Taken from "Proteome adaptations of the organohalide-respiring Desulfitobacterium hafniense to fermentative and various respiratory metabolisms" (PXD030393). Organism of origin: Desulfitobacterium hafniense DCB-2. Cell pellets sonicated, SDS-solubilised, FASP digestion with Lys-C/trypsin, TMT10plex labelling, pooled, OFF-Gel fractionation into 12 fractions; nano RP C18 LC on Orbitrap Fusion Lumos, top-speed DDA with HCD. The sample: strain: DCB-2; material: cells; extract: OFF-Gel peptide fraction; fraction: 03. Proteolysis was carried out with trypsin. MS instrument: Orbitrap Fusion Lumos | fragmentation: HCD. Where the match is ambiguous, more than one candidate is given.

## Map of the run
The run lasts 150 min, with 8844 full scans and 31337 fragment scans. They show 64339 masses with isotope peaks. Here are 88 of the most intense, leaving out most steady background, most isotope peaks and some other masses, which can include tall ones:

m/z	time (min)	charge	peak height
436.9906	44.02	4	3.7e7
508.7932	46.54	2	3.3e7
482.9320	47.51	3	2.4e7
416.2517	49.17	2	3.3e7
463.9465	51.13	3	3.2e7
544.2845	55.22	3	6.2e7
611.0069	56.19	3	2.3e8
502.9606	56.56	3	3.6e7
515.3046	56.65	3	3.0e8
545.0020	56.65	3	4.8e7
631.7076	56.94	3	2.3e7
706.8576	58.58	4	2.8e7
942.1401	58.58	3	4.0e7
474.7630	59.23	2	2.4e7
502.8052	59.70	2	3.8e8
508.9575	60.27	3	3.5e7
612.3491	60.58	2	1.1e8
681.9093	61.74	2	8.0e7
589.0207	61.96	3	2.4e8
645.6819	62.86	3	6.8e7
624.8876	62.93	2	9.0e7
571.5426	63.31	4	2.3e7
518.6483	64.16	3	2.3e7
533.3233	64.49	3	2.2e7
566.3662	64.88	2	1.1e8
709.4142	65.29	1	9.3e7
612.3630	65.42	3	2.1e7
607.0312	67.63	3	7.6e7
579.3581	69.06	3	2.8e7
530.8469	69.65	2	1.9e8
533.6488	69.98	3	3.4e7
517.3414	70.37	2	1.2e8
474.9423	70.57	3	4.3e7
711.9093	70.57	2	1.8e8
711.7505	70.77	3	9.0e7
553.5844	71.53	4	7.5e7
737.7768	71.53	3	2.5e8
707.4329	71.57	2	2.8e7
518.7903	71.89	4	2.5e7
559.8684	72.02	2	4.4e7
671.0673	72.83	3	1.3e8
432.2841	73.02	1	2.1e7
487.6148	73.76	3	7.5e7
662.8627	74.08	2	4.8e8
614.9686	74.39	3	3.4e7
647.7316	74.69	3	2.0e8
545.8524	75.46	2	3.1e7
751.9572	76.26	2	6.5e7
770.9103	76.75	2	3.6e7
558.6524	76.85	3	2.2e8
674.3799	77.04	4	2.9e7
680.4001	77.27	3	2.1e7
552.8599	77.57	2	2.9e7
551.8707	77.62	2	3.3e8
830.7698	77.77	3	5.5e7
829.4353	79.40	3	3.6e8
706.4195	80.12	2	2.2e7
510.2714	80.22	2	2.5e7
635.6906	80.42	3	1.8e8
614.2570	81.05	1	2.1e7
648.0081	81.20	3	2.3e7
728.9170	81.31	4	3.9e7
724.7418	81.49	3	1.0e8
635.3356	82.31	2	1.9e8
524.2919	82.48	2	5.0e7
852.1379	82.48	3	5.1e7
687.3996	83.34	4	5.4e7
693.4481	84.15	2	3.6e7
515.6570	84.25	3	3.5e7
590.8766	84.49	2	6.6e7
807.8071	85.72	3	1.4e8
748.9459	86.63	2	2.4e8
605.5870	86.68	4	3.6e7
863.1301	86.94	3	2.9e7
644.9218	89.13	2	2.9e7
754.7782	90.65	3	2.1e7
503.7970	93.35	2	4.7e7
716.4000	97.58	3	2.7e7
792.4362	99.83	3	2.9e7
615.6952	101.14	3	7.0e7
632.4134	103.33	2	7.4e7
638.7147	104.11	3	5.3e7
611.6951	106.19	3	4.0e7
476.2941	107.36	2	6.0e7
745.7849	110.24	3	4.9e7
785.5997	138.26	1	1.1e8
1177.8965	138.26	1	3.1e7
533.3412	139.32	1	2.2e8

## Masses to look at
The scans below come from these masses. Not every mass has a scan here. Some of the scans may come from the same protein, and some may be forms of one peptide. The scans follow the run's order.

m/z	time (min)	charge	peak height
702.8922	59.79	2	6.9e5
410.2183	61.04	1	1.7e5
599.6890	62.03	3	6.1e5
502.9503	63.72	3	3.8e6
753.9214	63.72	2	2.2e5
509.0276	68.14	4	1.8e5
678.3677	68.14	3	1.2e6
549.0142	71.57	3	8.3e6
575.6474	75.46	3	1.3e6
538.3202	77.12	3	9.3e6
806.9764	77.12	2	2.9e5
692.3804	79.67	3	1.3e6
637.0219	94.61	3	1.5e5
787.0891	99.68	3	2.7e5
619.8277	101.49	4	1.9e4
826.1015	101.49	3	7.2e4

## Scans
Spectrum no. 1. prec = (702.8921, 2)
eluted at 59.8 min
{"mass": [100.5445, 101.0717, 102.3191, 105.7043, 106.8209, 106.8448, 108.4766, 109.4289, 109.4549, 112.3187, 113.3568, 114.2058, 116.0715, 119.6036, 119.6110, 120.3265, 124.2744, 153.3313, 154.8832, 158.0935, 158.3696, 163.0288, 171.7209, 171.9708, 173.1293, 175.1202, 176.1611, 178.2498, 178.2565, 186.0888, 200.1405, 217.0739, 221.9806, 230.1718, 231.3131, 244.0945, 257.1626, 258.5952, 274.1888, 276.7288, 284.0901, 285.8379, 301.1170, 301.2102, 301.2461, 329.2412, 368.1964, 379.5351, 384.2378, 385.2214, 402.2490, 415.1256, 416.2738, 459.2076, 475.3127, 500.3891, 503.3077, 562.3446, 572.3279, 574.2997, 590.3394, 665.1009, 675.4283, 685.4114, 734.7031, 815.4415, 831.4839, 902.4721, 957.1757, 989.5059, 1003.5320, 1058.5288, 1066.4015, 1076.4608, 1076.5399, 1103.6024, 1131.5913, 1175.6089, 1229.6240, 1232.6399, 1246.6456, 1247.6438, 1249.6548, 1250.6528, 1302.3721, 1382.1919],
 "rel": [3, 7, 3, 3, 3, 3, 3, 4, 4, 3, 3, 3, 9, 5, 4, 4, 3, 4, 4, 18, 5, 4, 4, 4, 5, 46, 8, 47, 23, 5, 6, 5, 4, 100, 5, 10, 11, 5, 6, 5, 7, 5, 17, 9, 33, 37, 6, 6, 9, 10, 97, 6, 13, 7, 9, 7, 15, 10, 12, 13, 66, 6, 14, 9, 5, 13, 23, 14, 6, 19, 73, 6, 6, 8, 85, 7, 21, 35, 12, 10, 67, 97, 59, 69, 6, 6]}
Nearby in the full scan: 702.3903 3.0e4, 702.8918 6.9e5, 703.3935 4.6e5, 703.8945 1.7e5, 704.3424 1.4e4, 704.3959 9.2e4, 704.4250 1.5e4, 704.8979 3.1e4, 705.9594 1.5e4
Ions assigned: 175.1202 (y1 +R), 274.1888 (y2 +V), 402.2490 (y3 +Q), 574.2997 (y5 +GD), 815.4415 (y7 +IQ), 902.4721 (y8 +S), 989.5059 (y9 +S), 1076.5399 (y10 +S), 329.2412 (b1 +[TMT6plex]-V), 416.2738 (b2 +S), 503.3077 (b3 +S), 590.3394 (b4 +S), 831.4839 (b6 +IQ), 1003.5320 (b8 +GD), 1131.5913 (b9 +Q), 158.0935 (y1-NH3), 257.1626 (y2-NH3), 384.2378 (y3-H2O), 385.2214 (y3-NH3), 1058.5288 (y10-H2O), 572.3279 (b4-H2O), 685.4114 (b5-H2O), 301.2461 (a1), 475.3127 (a3), 562.3446 (a4), 1103.6024 (a9), 186.0888 (int QG), 244.0945 (int DQ), 301.1170 (int QGD), 101.0717 (imm. Q), 230.1718 (intact tag)
Top hit: [TMT6plex]-VSSSIQGDQVR - secure, 99%

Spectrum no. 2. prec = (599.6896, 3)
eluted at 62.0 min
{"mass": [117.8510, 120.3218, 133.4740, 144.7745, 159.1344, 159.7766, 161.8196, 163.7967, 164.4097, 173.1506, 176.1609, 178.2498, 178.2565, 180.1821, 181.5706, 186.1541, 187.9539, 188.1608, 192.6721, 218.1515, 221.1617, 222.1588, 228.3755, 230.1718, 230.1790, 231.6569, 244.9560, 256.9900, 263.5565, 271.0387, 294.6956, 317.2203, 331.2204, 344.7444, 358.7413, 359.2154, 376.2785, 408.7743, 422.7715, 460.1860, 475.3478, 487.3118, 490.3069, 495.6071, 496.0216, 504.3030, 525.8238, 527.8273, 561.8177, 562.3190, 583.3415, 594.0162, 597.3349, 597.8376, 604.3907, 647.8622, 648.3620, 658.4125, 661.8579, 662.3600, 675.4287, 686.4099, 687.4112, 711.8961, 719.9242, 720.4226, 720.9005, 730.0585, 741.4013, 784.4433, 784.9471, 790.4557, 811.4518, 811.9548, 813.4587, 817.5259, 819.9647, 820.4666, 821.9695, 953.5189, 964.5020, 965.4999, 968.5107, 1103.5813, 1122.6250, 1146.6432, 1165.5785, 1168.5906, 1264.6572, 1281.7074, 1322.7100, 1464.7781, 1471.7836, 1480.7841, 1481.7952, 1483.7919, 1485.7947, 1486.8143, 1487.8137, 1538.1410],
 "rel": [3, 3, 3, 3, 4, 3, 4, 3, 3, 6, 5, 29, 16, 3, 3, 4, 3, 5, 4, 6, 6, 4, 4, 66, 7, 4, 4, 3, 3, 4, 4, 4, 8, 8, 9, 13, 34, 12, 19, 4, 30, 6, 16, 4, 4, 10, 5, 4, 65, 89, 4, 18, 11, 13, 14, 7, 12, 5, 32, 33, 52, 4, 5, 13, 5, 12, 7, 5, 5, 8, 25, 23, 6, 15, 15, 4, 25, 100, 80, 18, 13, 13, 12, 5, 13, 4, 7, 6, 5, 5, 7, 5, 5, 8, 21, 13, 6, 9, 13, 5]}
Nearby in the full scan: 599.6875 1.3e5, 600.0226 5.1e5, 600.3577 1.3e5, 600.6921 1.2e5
Ions assigned: 376.2785 (y1 +K[TMT6plex]), 475.3478 (y2 +V), 604.3907 (y3 +E), 675.4287 (y4 +A), 790.4557 (y5 +D), 953.5189 (y6 +Y), 719.9242 (y8^2 +K[TMT6plex]Q), 359.2154 (b1 +[TMT6plex]-E), 358.7413 (b2^2 +K[TMT6plex]), 422.7715 (b3^2 +Q), 504.3030 (b4^2 +Y), 1122.6250 (b5 +D), 561.8177 (b5^2), 597.3349 (b6^2 +A), 1322.7100 (b7 +E), 661.8579 (b7^2), 331.2204 (a1), 594.0162 (parent-NH3^3), 230.1718 (intact tag), 562.3190 (b5^2+i), 597.8376 (b6^2+i), 662.3600 (b7^2+i)
Top hit: [TMT6plex]-EK[TMT6plex]QYDAEVK[TMT6plex] - secure, 99%

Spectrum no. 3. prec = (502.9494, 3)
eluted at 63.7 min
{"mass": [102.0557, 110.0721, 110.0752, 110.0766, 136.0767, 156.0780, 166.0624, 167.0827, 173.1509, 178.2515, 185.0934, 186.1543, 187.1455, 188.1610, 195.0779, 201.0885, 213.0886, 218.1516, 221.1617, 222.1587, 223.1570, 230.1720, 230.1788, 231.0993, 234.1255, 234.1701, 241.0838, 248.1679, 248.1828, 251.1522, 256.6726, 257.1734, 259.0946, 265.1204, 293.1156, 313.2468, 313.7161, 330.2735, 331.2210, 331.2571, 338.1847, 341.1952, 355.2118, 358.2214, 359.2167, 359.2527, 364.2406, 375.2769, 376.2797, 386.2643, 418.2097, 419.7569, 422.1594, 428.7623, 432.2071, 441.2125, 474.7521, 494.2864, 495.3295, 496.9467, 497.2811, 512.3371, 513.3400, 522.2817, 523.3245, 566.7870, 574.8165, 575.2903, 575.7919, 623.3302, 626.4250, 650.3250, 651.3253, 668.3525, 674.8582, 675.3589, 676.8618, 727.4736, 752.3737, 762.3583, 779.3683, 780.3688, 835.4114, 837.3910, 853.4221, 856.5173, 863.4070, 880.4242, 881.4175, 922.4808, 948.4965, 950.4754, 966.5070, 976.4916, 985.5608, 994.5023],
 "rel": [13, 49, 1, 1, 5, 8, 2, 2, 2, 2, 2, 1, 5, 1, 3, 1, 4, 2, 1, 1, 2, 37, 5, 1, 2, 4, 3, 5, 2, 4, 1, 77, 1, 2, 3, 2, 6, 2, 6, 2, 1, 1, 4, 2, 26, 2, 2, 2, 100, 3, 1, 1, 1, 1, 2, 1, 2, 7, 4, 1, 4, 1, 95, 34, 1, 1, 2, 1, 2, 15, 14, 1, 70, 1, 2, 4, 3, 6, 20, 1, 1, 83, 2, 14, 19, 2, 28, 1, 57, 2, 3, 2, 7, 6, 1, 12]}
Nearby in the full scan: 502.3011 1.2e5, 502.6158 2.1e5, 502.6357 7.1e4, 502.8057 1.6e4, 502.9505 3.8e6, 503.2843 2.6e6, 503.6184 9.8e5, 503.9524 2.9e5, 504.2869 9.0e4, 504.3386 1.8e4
Ions assigned: 376.2797 (y1 +K[TMT6plex]), 513.3400 (y2 +H), 257.1734 (y2^2), 626.4250 (y3 +L), 313.7161 (y3^2), 727.4736 (y4 +T), 364.2406 (y4^2), 856.5173 (y5 +E), 428.7623 (y5^2), 985.5608 (y6 +E), 574.8165 (y7^2 +Y), 359.2167 (b1 +[TMT6plex]-E), 522.2817 (b2 +Y), 651.3253 (b3 +E), 780.3688 (b4 +E), 881.4175 (b5 +T), 994.5023 (b6 +L), 359.2527 (y1-NH3), 495.3295 (y2-H2O), 419.7569 (y5-H2O^2), 762.3583 (b4-H2O), 863.4070 (b5-H2O), 976.4916 (b6-H2O), 331.2210 (a1), 494.2864 (a2), 623.3302 (a3), 752.3737 (a4), 853.4221 (a5), 966.5070 (a6), 496.9467 (parent-H2O^3), 213.0886 (int ET-H2O), 223.1570 (int LH-CO), 231.0993 (int ET), 241.0838 (int EE-H2O), 251.1522 (int LH), 259.0946 (int EE), 265.1204 (int YE-CO), 293.1156 (int YE), 422.1594 (int YEE), 102.0557 (imm. E), 110.0721 (imm. H), 136.0767 (imm. Y), 230.1720 (intact tag)
Top hit: [TMT6plex]-EYEETLHK[TMT6plex] - secure, 99%

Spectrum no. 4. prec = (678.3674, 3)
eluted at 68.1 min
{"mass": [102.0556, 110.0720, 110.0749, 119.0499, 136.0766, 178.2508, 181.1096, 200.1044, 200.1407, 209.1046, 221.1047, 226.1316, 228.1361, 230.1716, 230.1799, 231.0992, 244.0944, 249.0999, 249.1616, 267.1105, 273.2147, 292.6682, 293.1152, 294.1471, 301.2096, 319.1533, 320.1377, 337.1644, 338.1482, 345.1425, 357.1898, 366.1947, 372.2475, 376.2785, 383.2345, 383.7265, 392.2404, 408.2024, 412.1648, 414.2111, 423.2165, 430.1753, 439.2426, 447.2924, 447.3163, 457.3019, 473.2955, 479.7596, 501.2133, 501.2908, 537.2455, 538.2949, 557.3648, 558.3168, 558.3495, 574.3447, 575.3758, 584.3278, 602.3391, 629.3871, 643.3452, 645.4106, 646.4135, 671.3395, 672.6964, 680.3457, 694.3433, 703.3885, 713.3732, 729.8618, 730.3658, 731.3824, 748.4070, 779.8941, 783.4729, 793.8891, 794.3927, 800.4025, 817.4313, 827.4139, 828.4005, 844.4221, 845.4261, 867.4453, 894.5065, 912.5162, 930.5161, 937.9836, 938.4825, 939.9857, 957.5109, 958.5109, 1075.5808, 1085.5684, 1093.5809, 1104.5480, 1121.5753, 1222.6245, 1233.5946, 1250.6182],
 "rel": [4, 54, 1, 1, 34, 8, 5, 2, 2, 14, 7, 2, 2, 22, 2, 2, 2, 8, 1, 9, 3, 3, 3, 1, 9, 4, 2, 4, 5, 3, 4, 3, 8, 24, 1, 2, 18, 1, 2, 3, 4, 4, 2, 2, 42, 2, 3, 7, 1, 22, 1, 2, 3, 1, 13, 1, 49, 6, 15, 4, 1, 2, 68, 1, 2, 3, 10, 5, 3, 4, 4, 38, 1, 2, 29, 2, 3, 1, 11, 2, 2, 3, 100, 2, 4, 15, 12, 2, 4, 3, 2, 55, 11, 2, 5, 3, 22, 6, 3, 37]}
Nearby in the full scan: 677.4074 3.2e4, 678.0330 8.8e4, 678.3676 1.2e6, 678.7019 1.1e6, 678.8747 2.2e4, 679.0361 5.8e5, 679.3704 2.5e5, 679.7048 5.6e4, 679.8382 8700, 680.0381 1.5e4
Ions assigned: 376.2785 (y1 +K[TMT6plex]), 447.3163 (y2 +A), 575.3758 (y3 +Q), 646.4135 (y4 +A), 783.4729 (y5 +H), 392.2404 (y5^2), 912.5162 (y6 +E), 1075.5808 (y7 +Y), 538.2949 (y7^2), 301.2096 (b1 +[TMT6plex]-A), 372.2475 (b2 +A), 501.2908 (b3 +E), 602.3391 (b4 +T), 731.3824 (b5 +E), 845.4261 (b6 +N), 958.5109 (b7 +L), 1121.5753 (b8 +Y), 1250.6182 (b9 +E), 694.3433 (b10^2 +H), 729.8618 (b11^2 +A), 793.8891 (b12^2 +Q), 557.3648 (y3-H2O), 558.3495 (y3-NH3), 629.3871 (y4-NH3), 383.7265 (y5-NH3^2), 894.5065 (y6-H2O), 643.3452 (y9-NH3^2), 584.3278 (b4-H2O), 713.3732 (b5-H2O), 827.4139 (b6-H2O), 828.4005 (b6-NH3), 1104.5480 (b8-NH3), 1233.5946 (b9-NH3), 273.2147 (a1), 473.2955 (a3), 574.3447 (a4), 703.3885 (a5), 817.4313 (a6), 930.5161 (a7), 1093.5809 (a8), 1222.6245 (a9), 672.6964 (parent-NH3^3), 181.1096 (int HA-CO), 200.1044 (int AQ), 200.1407 (int NL-CO), 209.1046 (int HA), 228.1361 (int NL), 231.0992 (int ET), 244.0944 (int EN), 249.0999 (int EH-H2O), 267.1105 (int EH), 293.1152 (int YE), 320.1377 (int EHA-H2O), 337.1644 (int HAQ), 338.1482 (int EHA), 345.1425 (int TEN), 408.2024 (int HAQA), 412.1648 (int YEH-H2O), 430.1753 (int YEH), 501.2133 (int YEHA), 102.0556 (imm. E), 110.0720 (imm. H), 136.0766 (imm. Y), 230.1716 (intact tag), 730.3658 (b11^2+i), 794.3927 (b12^2+i)
Top hit: [TMT6plex]-AAETENLYEHAQAK[TMT6plex] - secure, 99%

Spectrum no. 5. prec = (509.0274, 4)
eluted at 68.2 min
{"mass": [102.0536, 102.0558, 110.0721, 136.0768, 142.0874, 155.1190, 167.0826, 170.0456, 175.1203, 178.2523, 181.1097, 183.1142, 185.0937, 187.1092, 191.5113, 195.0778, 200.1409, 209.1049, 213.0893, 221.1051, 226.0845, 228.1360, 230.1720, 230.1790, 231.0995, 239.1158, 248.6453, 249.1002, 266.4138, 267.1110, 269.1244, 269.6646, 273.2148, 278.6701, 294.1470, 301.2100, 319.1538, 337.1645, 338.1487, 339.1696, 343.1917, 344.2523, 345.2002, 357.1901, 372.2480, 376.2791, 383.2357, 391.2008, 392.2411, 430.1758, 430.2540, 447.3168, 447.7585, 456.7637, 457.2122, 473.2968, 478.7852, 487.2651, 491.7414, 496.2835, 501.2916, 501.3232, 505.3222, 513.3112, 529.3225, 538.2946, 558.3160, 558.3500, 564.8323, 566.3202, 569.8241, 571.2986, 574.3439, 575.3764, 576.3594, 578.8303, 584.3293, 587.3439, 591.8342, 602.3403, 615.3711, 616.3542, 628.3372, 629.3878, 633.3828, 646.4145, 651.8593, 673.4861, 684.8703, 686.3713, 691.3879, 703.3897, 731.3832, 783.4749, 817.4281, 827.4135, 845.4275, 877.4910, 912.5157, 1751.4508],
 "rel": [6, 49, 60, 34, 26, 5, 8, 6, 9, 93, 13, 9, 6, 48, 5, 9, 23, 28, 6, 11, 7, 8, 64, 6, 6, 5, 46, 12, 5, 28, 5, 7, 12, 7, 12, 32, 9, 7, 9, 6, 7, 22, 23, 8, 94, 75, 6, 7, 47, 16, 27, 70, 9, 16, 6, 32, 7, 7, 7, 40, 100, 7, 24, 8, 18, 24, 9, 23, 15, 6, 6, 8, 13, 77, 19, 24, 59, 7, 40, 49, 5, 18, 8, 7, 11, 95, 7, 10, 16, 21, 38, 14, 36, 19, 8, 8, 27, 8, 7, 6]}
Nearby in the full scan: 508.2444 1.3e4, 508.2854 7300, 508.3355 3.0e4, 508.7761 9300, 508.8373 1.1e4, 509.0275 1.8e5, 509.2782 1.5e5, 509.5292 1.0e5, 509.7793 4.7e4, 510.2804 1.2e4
The same neutral mass as scan 4, at another charge and at about the same time. Shared peaks include scan 4's y1, y2, y3, y4, y5, y5^2, y6 and y7^2.
Ions assigned: 376.2791 (y1 +K[TMT6plex]), 447.3168 (y2 +A), 575.3764 (y3 +Q), 646.4145 (y4 +A), 783.4749 (y5 +H), 392.2411 (y5^2), 912.5157 (y6 +E), 456.7637 (y6^2), 538.2946 (y7^2 +Y), 651.8593 (y9^2 +NL), 301.2100 (b1 +[TMT6plex]-A), 372.2480 (b2 +A), 501.2916 (b3 +E), 602.3403 (b4 +T), 731.3832 (b5 +E), 845.4275 (b6 +N), 558.3500 (y3-NH3), 629.3878 (y4-NH3), 447.7585 (y6-H2O^2), 584.3293 (b4-H2O), 827.4135 (b6-H2O), 273.2148 (a1), 344.2523 (a2), 473.2968 (a3), 574.3439 (a4), 703.3897 (a5), 817.4281 (a6), 181.1097 (int HA-CO), 200.1409 (int NL-CO), 209.1049 (int HA), 213.0893 (int ET-H2O), 228.1360 (int NL), 231.0995 (int ET), 239.1158 (int EH-CO), 249.1002 (int EH-H2O), 267.1110 (int EH), 337.1645 (int HAQ), 338.1487 (int EHA), 391.2008 (int NLY), 430.1758 (int YEH), 102.0558 (imm. E), 110.0721 (imm. H), 136.0768 (imm. Y), 230.1720 (intact tag)
Top hit: [TMT6plex]-AAETENLYEHAQAK[TMT6plex] - secure, 99%

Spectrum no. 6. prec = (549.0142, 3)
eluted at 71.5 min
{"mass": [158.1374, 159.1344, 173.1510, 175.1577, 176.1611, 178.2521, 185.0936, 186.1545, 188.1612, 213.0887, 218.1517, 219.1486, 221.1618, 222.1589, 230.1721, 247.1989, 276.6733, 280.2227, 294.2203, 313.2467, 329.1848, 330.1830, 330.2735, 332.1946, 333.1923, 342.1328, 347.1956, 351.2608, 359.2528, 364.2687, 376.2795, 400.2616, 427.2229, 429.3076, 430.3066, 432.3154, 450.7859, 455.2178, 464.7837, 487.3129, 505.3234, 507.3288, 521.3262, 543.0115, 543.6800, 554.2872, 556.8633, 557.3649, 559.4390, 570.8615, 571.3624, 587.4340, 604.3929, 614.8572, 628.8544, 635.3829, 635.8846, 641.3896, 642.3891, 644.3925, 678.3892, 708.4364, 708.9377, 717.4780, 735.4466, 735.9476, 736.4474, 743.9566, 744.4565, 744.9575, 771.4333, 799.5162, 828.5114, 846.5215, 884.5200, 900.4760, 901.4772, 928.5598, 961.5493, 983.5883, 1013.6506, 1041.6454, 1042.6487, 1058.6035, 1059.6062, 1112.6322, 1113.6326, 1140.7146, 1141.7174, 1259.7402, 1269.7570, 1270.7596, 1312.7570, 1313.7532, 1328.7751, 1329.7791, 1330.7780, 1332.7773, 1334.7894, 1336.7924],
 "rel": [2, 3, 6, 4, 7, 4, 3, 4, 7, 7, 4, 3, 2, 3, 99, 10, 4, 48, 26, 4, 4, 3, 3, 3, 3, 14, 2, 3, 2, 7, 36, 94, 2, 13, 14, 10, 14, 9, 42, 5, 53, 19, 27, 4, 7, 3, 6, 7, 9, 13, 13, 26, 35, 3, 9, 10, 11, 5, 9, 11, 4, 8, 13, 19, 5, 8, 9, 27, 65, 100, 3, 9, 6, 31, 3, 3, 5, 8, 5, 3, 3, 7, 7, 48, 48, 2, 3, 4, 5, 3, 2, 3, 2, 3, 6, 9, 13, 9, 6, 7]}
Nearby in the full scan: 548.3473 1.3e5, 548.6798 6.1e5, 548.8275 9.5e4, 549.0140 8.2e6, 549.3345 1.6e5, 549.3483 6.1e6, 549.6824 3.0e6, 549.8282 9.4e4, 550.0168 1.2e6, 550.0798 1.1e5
Ions assigned: 376.2795 (y1 +K[TMT6plex]), 505.3234 (y2 +E), 604.3929 (y3 +V), 717.4780 (y4 +L), 846.5215 (y5 +E), 961.5493 (y6 +D), 1058.6035 (y7 +P), 587.4340 (b1 +[TMT6plex]-K[TMT6plex]), 294.2203 (b1^2), 799.5162 (b3 +PD), 400.2616 (b3^2), 928.5598 (b4 +E), 464.7837 (b4^2), 1041.6454 (b5 +L), 521.3262 (b5^2), 1140.7146 (b6 +V), 570.8615 (b6^2), 1269.7570 (b7 +E), 635.3829 (b7^2), 359.2528 (y1-NH3), 487.3129 (y2-H2O), 828.5114 (y5-H2O), 559.4390 (a1), 1013.6506 (a5), 543.0115 (parent-H2O^3), 342.1328 (int PDE), 455.2178 (int PDEL), 554.2872 (int PDELV), 230.1721 (intact tag), 571.3624 (b6^2+i), 635.8846 (b7^2+i), 1042.6487 (b5+i), 1059.6062 (y7+i), 1141.7174 (b6+i), 1270.7596 (b7+i)
Top hit: [TMT6plex]-K[TMT6plex]PDELVEK[TMT6plex] - secure, 99%

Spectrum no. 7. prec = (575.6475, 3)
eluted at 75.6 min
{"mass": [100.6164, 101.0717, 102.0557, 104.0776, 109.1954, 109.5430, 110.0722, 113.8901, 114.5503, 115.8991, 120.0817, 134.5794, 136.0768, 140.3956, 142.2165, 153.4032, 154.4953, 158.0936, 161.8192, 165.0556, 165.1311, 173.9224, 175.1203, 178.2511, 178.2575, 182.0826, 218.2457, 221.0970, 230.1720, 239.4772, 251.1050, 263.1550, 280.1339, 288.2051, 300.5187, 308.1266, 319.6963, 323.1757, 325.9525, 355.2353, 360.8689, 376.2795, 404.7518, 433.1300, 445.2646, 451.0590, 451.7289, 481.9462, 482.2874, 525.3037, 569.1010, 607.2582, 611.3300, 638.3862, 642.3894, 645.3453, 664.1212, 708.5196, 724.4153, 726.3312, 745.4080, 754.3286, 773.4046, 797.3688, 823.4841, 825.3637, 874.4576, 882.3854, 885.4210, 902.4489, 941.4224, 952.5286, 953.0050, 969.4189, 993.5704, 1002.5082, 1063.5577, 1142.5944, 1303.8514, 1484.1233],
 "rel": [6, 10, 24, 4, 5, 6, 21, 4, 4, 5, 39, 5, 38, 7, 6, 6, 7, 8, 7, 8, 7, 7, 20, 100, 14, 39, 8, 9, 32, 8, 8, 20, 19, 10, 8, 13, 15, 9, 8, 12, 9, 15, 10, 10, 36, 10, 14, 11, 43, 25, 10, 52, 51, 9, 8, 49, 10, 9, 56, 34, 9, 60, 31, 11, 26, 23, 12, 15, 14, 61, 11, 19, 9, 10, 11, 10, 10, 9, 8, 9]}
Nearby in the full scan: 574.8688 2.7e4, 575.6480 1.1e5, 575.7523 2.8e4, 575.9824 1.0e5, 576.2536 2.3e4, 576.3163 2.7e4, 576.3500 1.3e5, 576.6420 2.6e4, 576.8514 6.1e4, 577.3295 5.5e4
Ions assigned: 175.1203 (y1 +R), 288.2051 (y2 +L), 482.2874 (y4 +GH), 611.3300 (y5 +E), 724.4153 (y6 +L), 823.4841 (y7 +V), 952.5286 (y8 +E), 445.2646 (b2 +[TMT6plex]-SQ), 645.3453 (b4 +EA), 773.4046 (b5 +Q), 902.4489 (b6 +E), 158.0936 (y1-NH3), 1063.5577 (y9-NH3), 885.4210 (b6-NH3), 745.4080 (a5), 874.4576 (a6), 101.0717 (imm. Q), 102.0557 (imm. E), 110.0722 (imm. H), 230.1720 (intact tag)
Top hit: [TMT6plex]-SQEAQEVLEGHLR - secure, 99%

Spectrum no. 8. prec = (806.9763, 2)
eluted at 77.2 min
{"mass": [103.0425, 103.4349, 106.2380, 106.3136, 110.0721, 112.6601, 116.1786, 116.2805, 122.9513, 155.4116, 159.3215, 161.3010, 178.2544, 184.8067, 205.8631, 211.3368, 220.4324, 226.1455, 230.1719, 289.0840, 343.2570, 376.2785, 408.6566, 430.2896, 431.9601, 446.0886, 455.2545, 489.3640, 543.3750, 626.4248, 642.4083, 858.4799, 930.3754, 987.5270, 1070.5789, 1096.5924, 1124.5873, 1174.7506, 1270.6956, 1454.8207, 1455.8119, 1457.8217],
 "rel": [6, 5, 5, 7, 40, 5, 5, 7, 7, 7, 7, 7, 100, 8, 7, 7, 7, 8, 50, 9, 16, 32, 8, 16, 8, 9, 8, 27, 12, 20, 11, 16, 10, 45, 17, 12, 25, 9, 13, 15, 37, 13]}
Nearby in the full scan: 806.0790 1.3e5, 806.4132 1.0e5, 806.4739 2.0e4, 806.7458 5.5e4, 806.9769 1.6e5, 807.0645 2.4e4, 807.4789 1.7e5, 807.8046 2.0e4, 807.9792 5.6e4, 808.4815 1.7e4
Ions assigned: 376.2785 (y1 +K[TMT6plex]), 489.3640 (y2 +I), 626.4248 (y3 +H), 1070.5789 (y7), 1270.6956 (y9 +SL), 343.2570 (b1 +[TMT6plex]-L), 430.2896 (b2 +S), 543.3750 (b3 +L), 858.4799 (b6 +GEE), 987.5270 (b7 +E), 1124.5873 (b8 +H), 1096.5924 (a8), 110.0721 (imm. H), 230.1719 (intact tag)
Top hit: [TMT6plex]-LSLGEEEHIK[TMT6plex] - secure, 99%

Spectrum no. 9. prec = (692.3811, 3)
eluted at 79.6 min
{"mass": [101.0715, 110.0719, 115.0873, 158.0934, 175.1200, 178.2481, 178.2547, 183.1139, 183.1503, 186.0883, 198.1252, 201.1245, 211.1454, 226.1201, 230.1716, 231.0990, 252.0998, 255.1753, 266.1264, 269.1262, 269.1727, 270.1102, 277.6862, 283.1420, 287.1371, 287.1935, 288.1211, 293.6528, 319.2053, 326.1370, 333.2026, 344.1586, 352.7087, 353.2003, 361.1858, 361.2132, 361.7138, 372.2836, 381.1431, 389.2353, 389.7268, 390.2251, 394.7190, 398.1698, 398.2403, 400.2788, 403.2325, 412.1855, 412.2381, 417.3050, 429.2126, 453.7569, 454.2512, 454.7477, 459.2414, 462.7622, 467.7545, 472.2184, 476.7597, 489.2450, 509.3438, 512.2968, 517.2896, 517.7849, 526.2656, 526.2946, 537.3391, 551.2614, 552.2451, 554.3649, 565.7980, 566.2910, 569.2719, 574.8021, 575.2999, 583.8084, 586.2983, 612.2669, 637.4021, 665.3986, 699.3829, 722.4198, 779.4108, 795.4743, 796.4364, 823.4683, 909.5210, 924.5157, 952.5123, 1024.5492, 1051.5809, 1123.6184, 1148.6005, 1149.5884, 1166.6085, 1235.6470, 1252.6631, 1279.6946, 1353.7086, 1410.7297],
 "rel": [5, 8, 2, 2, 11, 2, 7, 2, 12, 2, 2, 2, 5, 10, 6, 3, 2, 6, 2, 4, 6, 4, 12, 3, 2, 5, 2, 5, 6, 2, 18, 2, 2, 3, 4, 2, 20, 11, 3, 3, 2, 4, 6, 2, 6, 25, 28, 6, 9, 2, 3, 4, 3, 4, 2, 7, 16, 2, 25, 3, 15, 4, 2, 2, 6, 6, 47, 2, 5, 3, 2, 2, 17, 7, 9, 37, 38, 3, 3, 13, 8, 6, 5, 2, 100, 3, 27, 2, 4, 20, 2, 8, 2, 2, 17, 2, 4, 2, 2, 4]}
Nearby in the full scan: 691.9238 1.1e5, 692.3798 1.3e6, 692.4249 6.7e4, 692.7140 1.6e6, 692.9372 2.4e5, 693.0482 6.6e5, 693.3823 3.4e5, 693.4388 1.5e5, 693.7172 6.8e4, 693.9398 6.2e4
Ions assigned: 175.1200 (y1 +R), 361.1858 (y3 +GE), 489.2450 (y4 +Q), 586.2983 (y5 +P), 293.6528 (y5^2), 699.3829 (y6 +L), 796.4364 (y7 +P), 909.5210 (y8 +I), 1024.5492 (y9 +D), 1123.6184 (y10 +V), 1252.6631 (y11 +E), 1353.7086 (y12 +T), 1410.7297 (y13 +G), 287.1935 (b1 +[TMT6plex]-G), 400.2788 (b2 +L), 537.3391 (b3 +H), 269.1727 (b3^2), 665.3986 (b4 +Q), 333.2026 (b4^2), 722.4198 (b5 +G), 361.7138 (b5^2), 823.4683 (b6 +T), 412.2381 (b6^2), 952.5123 (b7 +E), 476.7597 (b7^2), 1051.5809 (b8 +V), 526.2946 (b8^2), 1166.6085 (b9 +D), 583.8084 (b9^2), 1279.6946 (b10 +I), 158.0934 (y1-NH3), 287.1371 (y2-NH3), 344.1586 (y3-NH3), 472.2184 (y4-NH3), 569.2719 (y5-NH3), 779.4108 (y7-NH3), 352.7087 (b5-H2O^2), 353.2003 (b5-NH3^2), 403.2325 (b6-H2O^2), 467.7545 (b7-H2O^2), 517.2896 (b8-H2O^2), 517.7849 (b8-NH3^2), 1148.6005 (b9-H2O), 1149.5884 (b9-NH3), 574.8021 (b9-H2O^2), 575.2999 (b9-NH3^2), 372.2836 (a2), 509.3438 (a3), 637.4021 (a4), 795.4743 (a6), 924.5157 (a7), 183.1503 (int IP-CO), 186.0883 (int QG), 198.1252 (int PQ-CO), 211.1454 (int IP), 226.1201 (int PQ), 231.0990 (int TE), 266.1264 (int HQ), 270.1102 (int GTE-H2O), 283.1420 (int PQG), 288.1211 (int GTE), 412.1855 (int PQGE), 101.0715 (imm. Q), 110.0719 (imm. H), 230.1716 (intact tag)
Top hit: [TMT6plex]-GLHQGTEVDIPLPQGER - secure, 99%

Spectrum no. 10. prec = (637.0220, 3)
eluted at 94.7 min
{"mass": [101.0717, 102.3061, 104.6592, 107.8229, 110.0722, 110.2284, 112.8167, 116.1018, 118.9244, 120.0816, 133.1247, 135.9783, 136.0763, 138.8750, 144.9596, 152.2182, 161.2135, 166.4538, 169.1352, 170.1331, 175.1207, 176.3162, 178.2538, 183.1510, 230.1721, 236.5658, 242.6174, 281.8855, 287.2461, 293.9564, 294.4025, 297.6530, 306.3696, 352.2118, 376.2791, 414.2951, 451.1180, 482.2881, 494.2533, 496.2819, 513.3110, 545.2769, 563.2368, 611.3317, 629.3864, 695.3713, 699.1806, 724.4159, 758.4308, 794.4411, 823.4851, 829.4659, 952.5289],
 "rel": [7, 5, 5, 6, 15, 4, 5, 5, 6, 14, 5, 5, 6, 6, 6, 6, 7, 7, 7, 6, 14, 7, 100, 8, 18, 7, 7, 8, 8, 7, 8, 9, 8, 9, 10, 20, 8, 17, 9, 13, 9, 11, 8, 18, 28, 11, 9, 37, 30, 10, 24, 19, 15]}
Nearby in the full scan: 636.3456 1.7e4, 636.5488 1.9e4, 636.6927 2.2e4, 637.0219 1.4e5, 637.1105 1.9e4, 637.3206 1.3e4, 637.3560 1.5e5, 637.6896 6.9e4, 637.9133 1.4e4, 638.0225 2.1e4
Compared with scan 7, the neutral mass is about 184.12 Da heavier. The peaks in common include scan 7's y1, y4, y5, y6, y7 and y8. Shifted by that mass: that scan's b2 to 629.3864 (b4 here), b4 to 829.4659 (b6 here).
Ions assigned: 175.1207 (y1 +R), 482.2881 (y4 +GHL), 611.3317 (y5 +E), 724.4159 (y6 +L), 823.4851 (y7 +V), 952.5289 (y8 +E), 414.2951 (b2 +[TMT6plex]-AL), 629.3864 (b4 +SQ), 758.4308 (b5 +E), 829.4659 (b6 +A), 297.6530 (y5-NH3^2), 101.0717 (imm. Q), 110.0722 (imm. H), 230.1721 (intact tag)
Top hit: [TMT6plex]-ALSQEAQEVLEGHLR - secure, 99%

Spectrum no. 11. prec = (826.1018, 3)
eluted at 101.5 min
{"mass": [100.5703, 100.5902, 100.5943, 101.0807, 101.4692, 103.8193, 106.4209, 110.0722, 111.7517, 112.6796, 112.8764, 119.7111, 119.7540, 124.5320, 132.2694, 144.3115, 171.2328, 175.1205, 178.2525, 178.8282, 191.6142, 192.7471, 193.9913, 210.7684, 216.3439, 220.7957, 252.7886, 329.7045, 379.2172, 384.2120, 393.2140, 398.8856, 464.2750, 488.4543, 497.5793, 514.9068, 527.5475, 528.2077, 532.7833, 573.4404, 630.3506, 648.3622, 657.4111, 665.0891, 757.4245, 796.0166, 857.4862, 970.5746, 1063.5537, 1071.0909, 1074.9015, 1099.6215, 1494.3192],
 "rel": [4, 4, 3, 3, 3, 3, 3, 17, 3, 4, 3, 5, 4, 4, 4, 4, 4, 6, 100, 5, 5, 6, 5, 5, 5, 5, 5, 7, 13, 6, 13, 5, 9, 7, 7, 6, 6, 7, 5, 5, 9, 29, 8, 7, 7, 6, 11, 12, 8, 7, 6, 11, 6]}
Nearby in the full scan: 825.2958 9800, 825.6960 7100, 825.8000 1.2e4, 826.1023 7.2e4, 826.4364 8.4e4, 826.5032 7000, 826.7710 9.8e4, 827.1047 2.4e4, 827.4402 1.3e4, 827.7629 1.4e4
Ions assigned: 175.1205 (y1 +R), 657.4111 (y6), 857.4862 (y8 +AE), 970.5746 (y9 +I), 1099.6215 (y10 +E), 464.2750 (b2 +[TMT6plex]-FS), 648.3622 (b4 +PS), 393.2140 (b5^2 +H), 630.3506 (b4-H2O), 384.2120 (b5-H2O^2), 110.0722 (imm. H)
Top hit: [TMT6plex]-FSPSHFTQSEEIAEAIQAVR - probable, 90%

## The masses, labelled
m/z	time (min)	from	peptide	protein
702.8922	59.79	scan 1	[TMT6plex]-VSSSIQGDQVR	Dhaf_3127
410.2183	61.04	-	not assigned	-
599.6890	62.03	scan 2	[TMT6plex]-EK[TMT6plex]QYDAEVK[TMT6plex]	Band 7 protein (B8G2I2)
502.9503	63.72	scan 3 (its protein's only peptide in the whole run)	[TMT6plex]-EYEETLHK[TMT6plex]	Anthranilate synthase (B8FVH8) (rests on one peptide)
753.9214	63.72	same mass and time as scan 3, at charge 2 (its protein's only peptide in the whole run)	[TMT6plex]-EYEETLHK[TMT6plex]	Anthranilate synthase (B8FVH8) (rests on one peptide)
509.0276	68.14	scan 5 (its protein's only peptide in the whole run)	[TMT6plex]-AAETENLYEHAQAK[TMT6plex]	coaBC (rests on one peptide)
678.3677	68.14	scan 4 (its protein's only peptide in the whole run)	[TMT6plex]-AAETENLYEHAQAK[TMT6plex]	coaBC (rests on one peptide)
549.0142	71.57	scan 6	[TMT6plex]-K[TMT6plex]PDELVEK[TMT6plex]	DUF1858 domain-containing protein (B8FT69)
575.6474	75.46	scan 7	[TMT6plex]-SQEAQEVLEGHLR	Band 7 protein (B8G2I2)
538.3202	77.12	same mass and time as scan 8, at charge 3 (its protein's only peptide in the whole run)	[TMT6plex]-LSLGEEEHIK[TMT6plex]	Radical SAM domain protein (B8FTU4) (rests on one peptide)
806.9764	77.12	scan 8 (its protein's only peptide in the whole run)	[TMT6plex]-LSLGEEEHIK[TMT6plex]	Radical SAM domain protein (B8FTU4) (rests on one peptide)
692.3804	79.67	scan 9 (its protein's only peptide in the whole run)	[TMT6plex]-GLHQGTEVDIPLPQGER	cbiD (rests on one peptide)
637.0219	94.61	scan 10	[TMT6plex]-ALSQEAQEVLEGHLR	Band 7 protein (B8G2I2)
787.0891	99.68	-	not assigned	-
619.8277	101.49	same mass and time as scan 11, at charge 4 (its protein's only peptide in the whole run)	[TMT6plex]-FSPSHFTQSEEIAEAIQAVR	cysteine desulfurase (B8G161) (rests on one peptide)
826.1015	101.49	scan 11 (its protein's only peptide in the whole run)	[TMT6plex]-FSPSHFTQSEEIAEAIQAVR	cysteine desulfurase (B8G161) (rests on one peptide)

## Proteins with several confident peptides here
- Scans 2, 7 and 10: 3 peptides of Band 7 protein (Dhaf_3314, B8G2I2). These scans cover residues 129-143 and 310-318 of its 495 residues.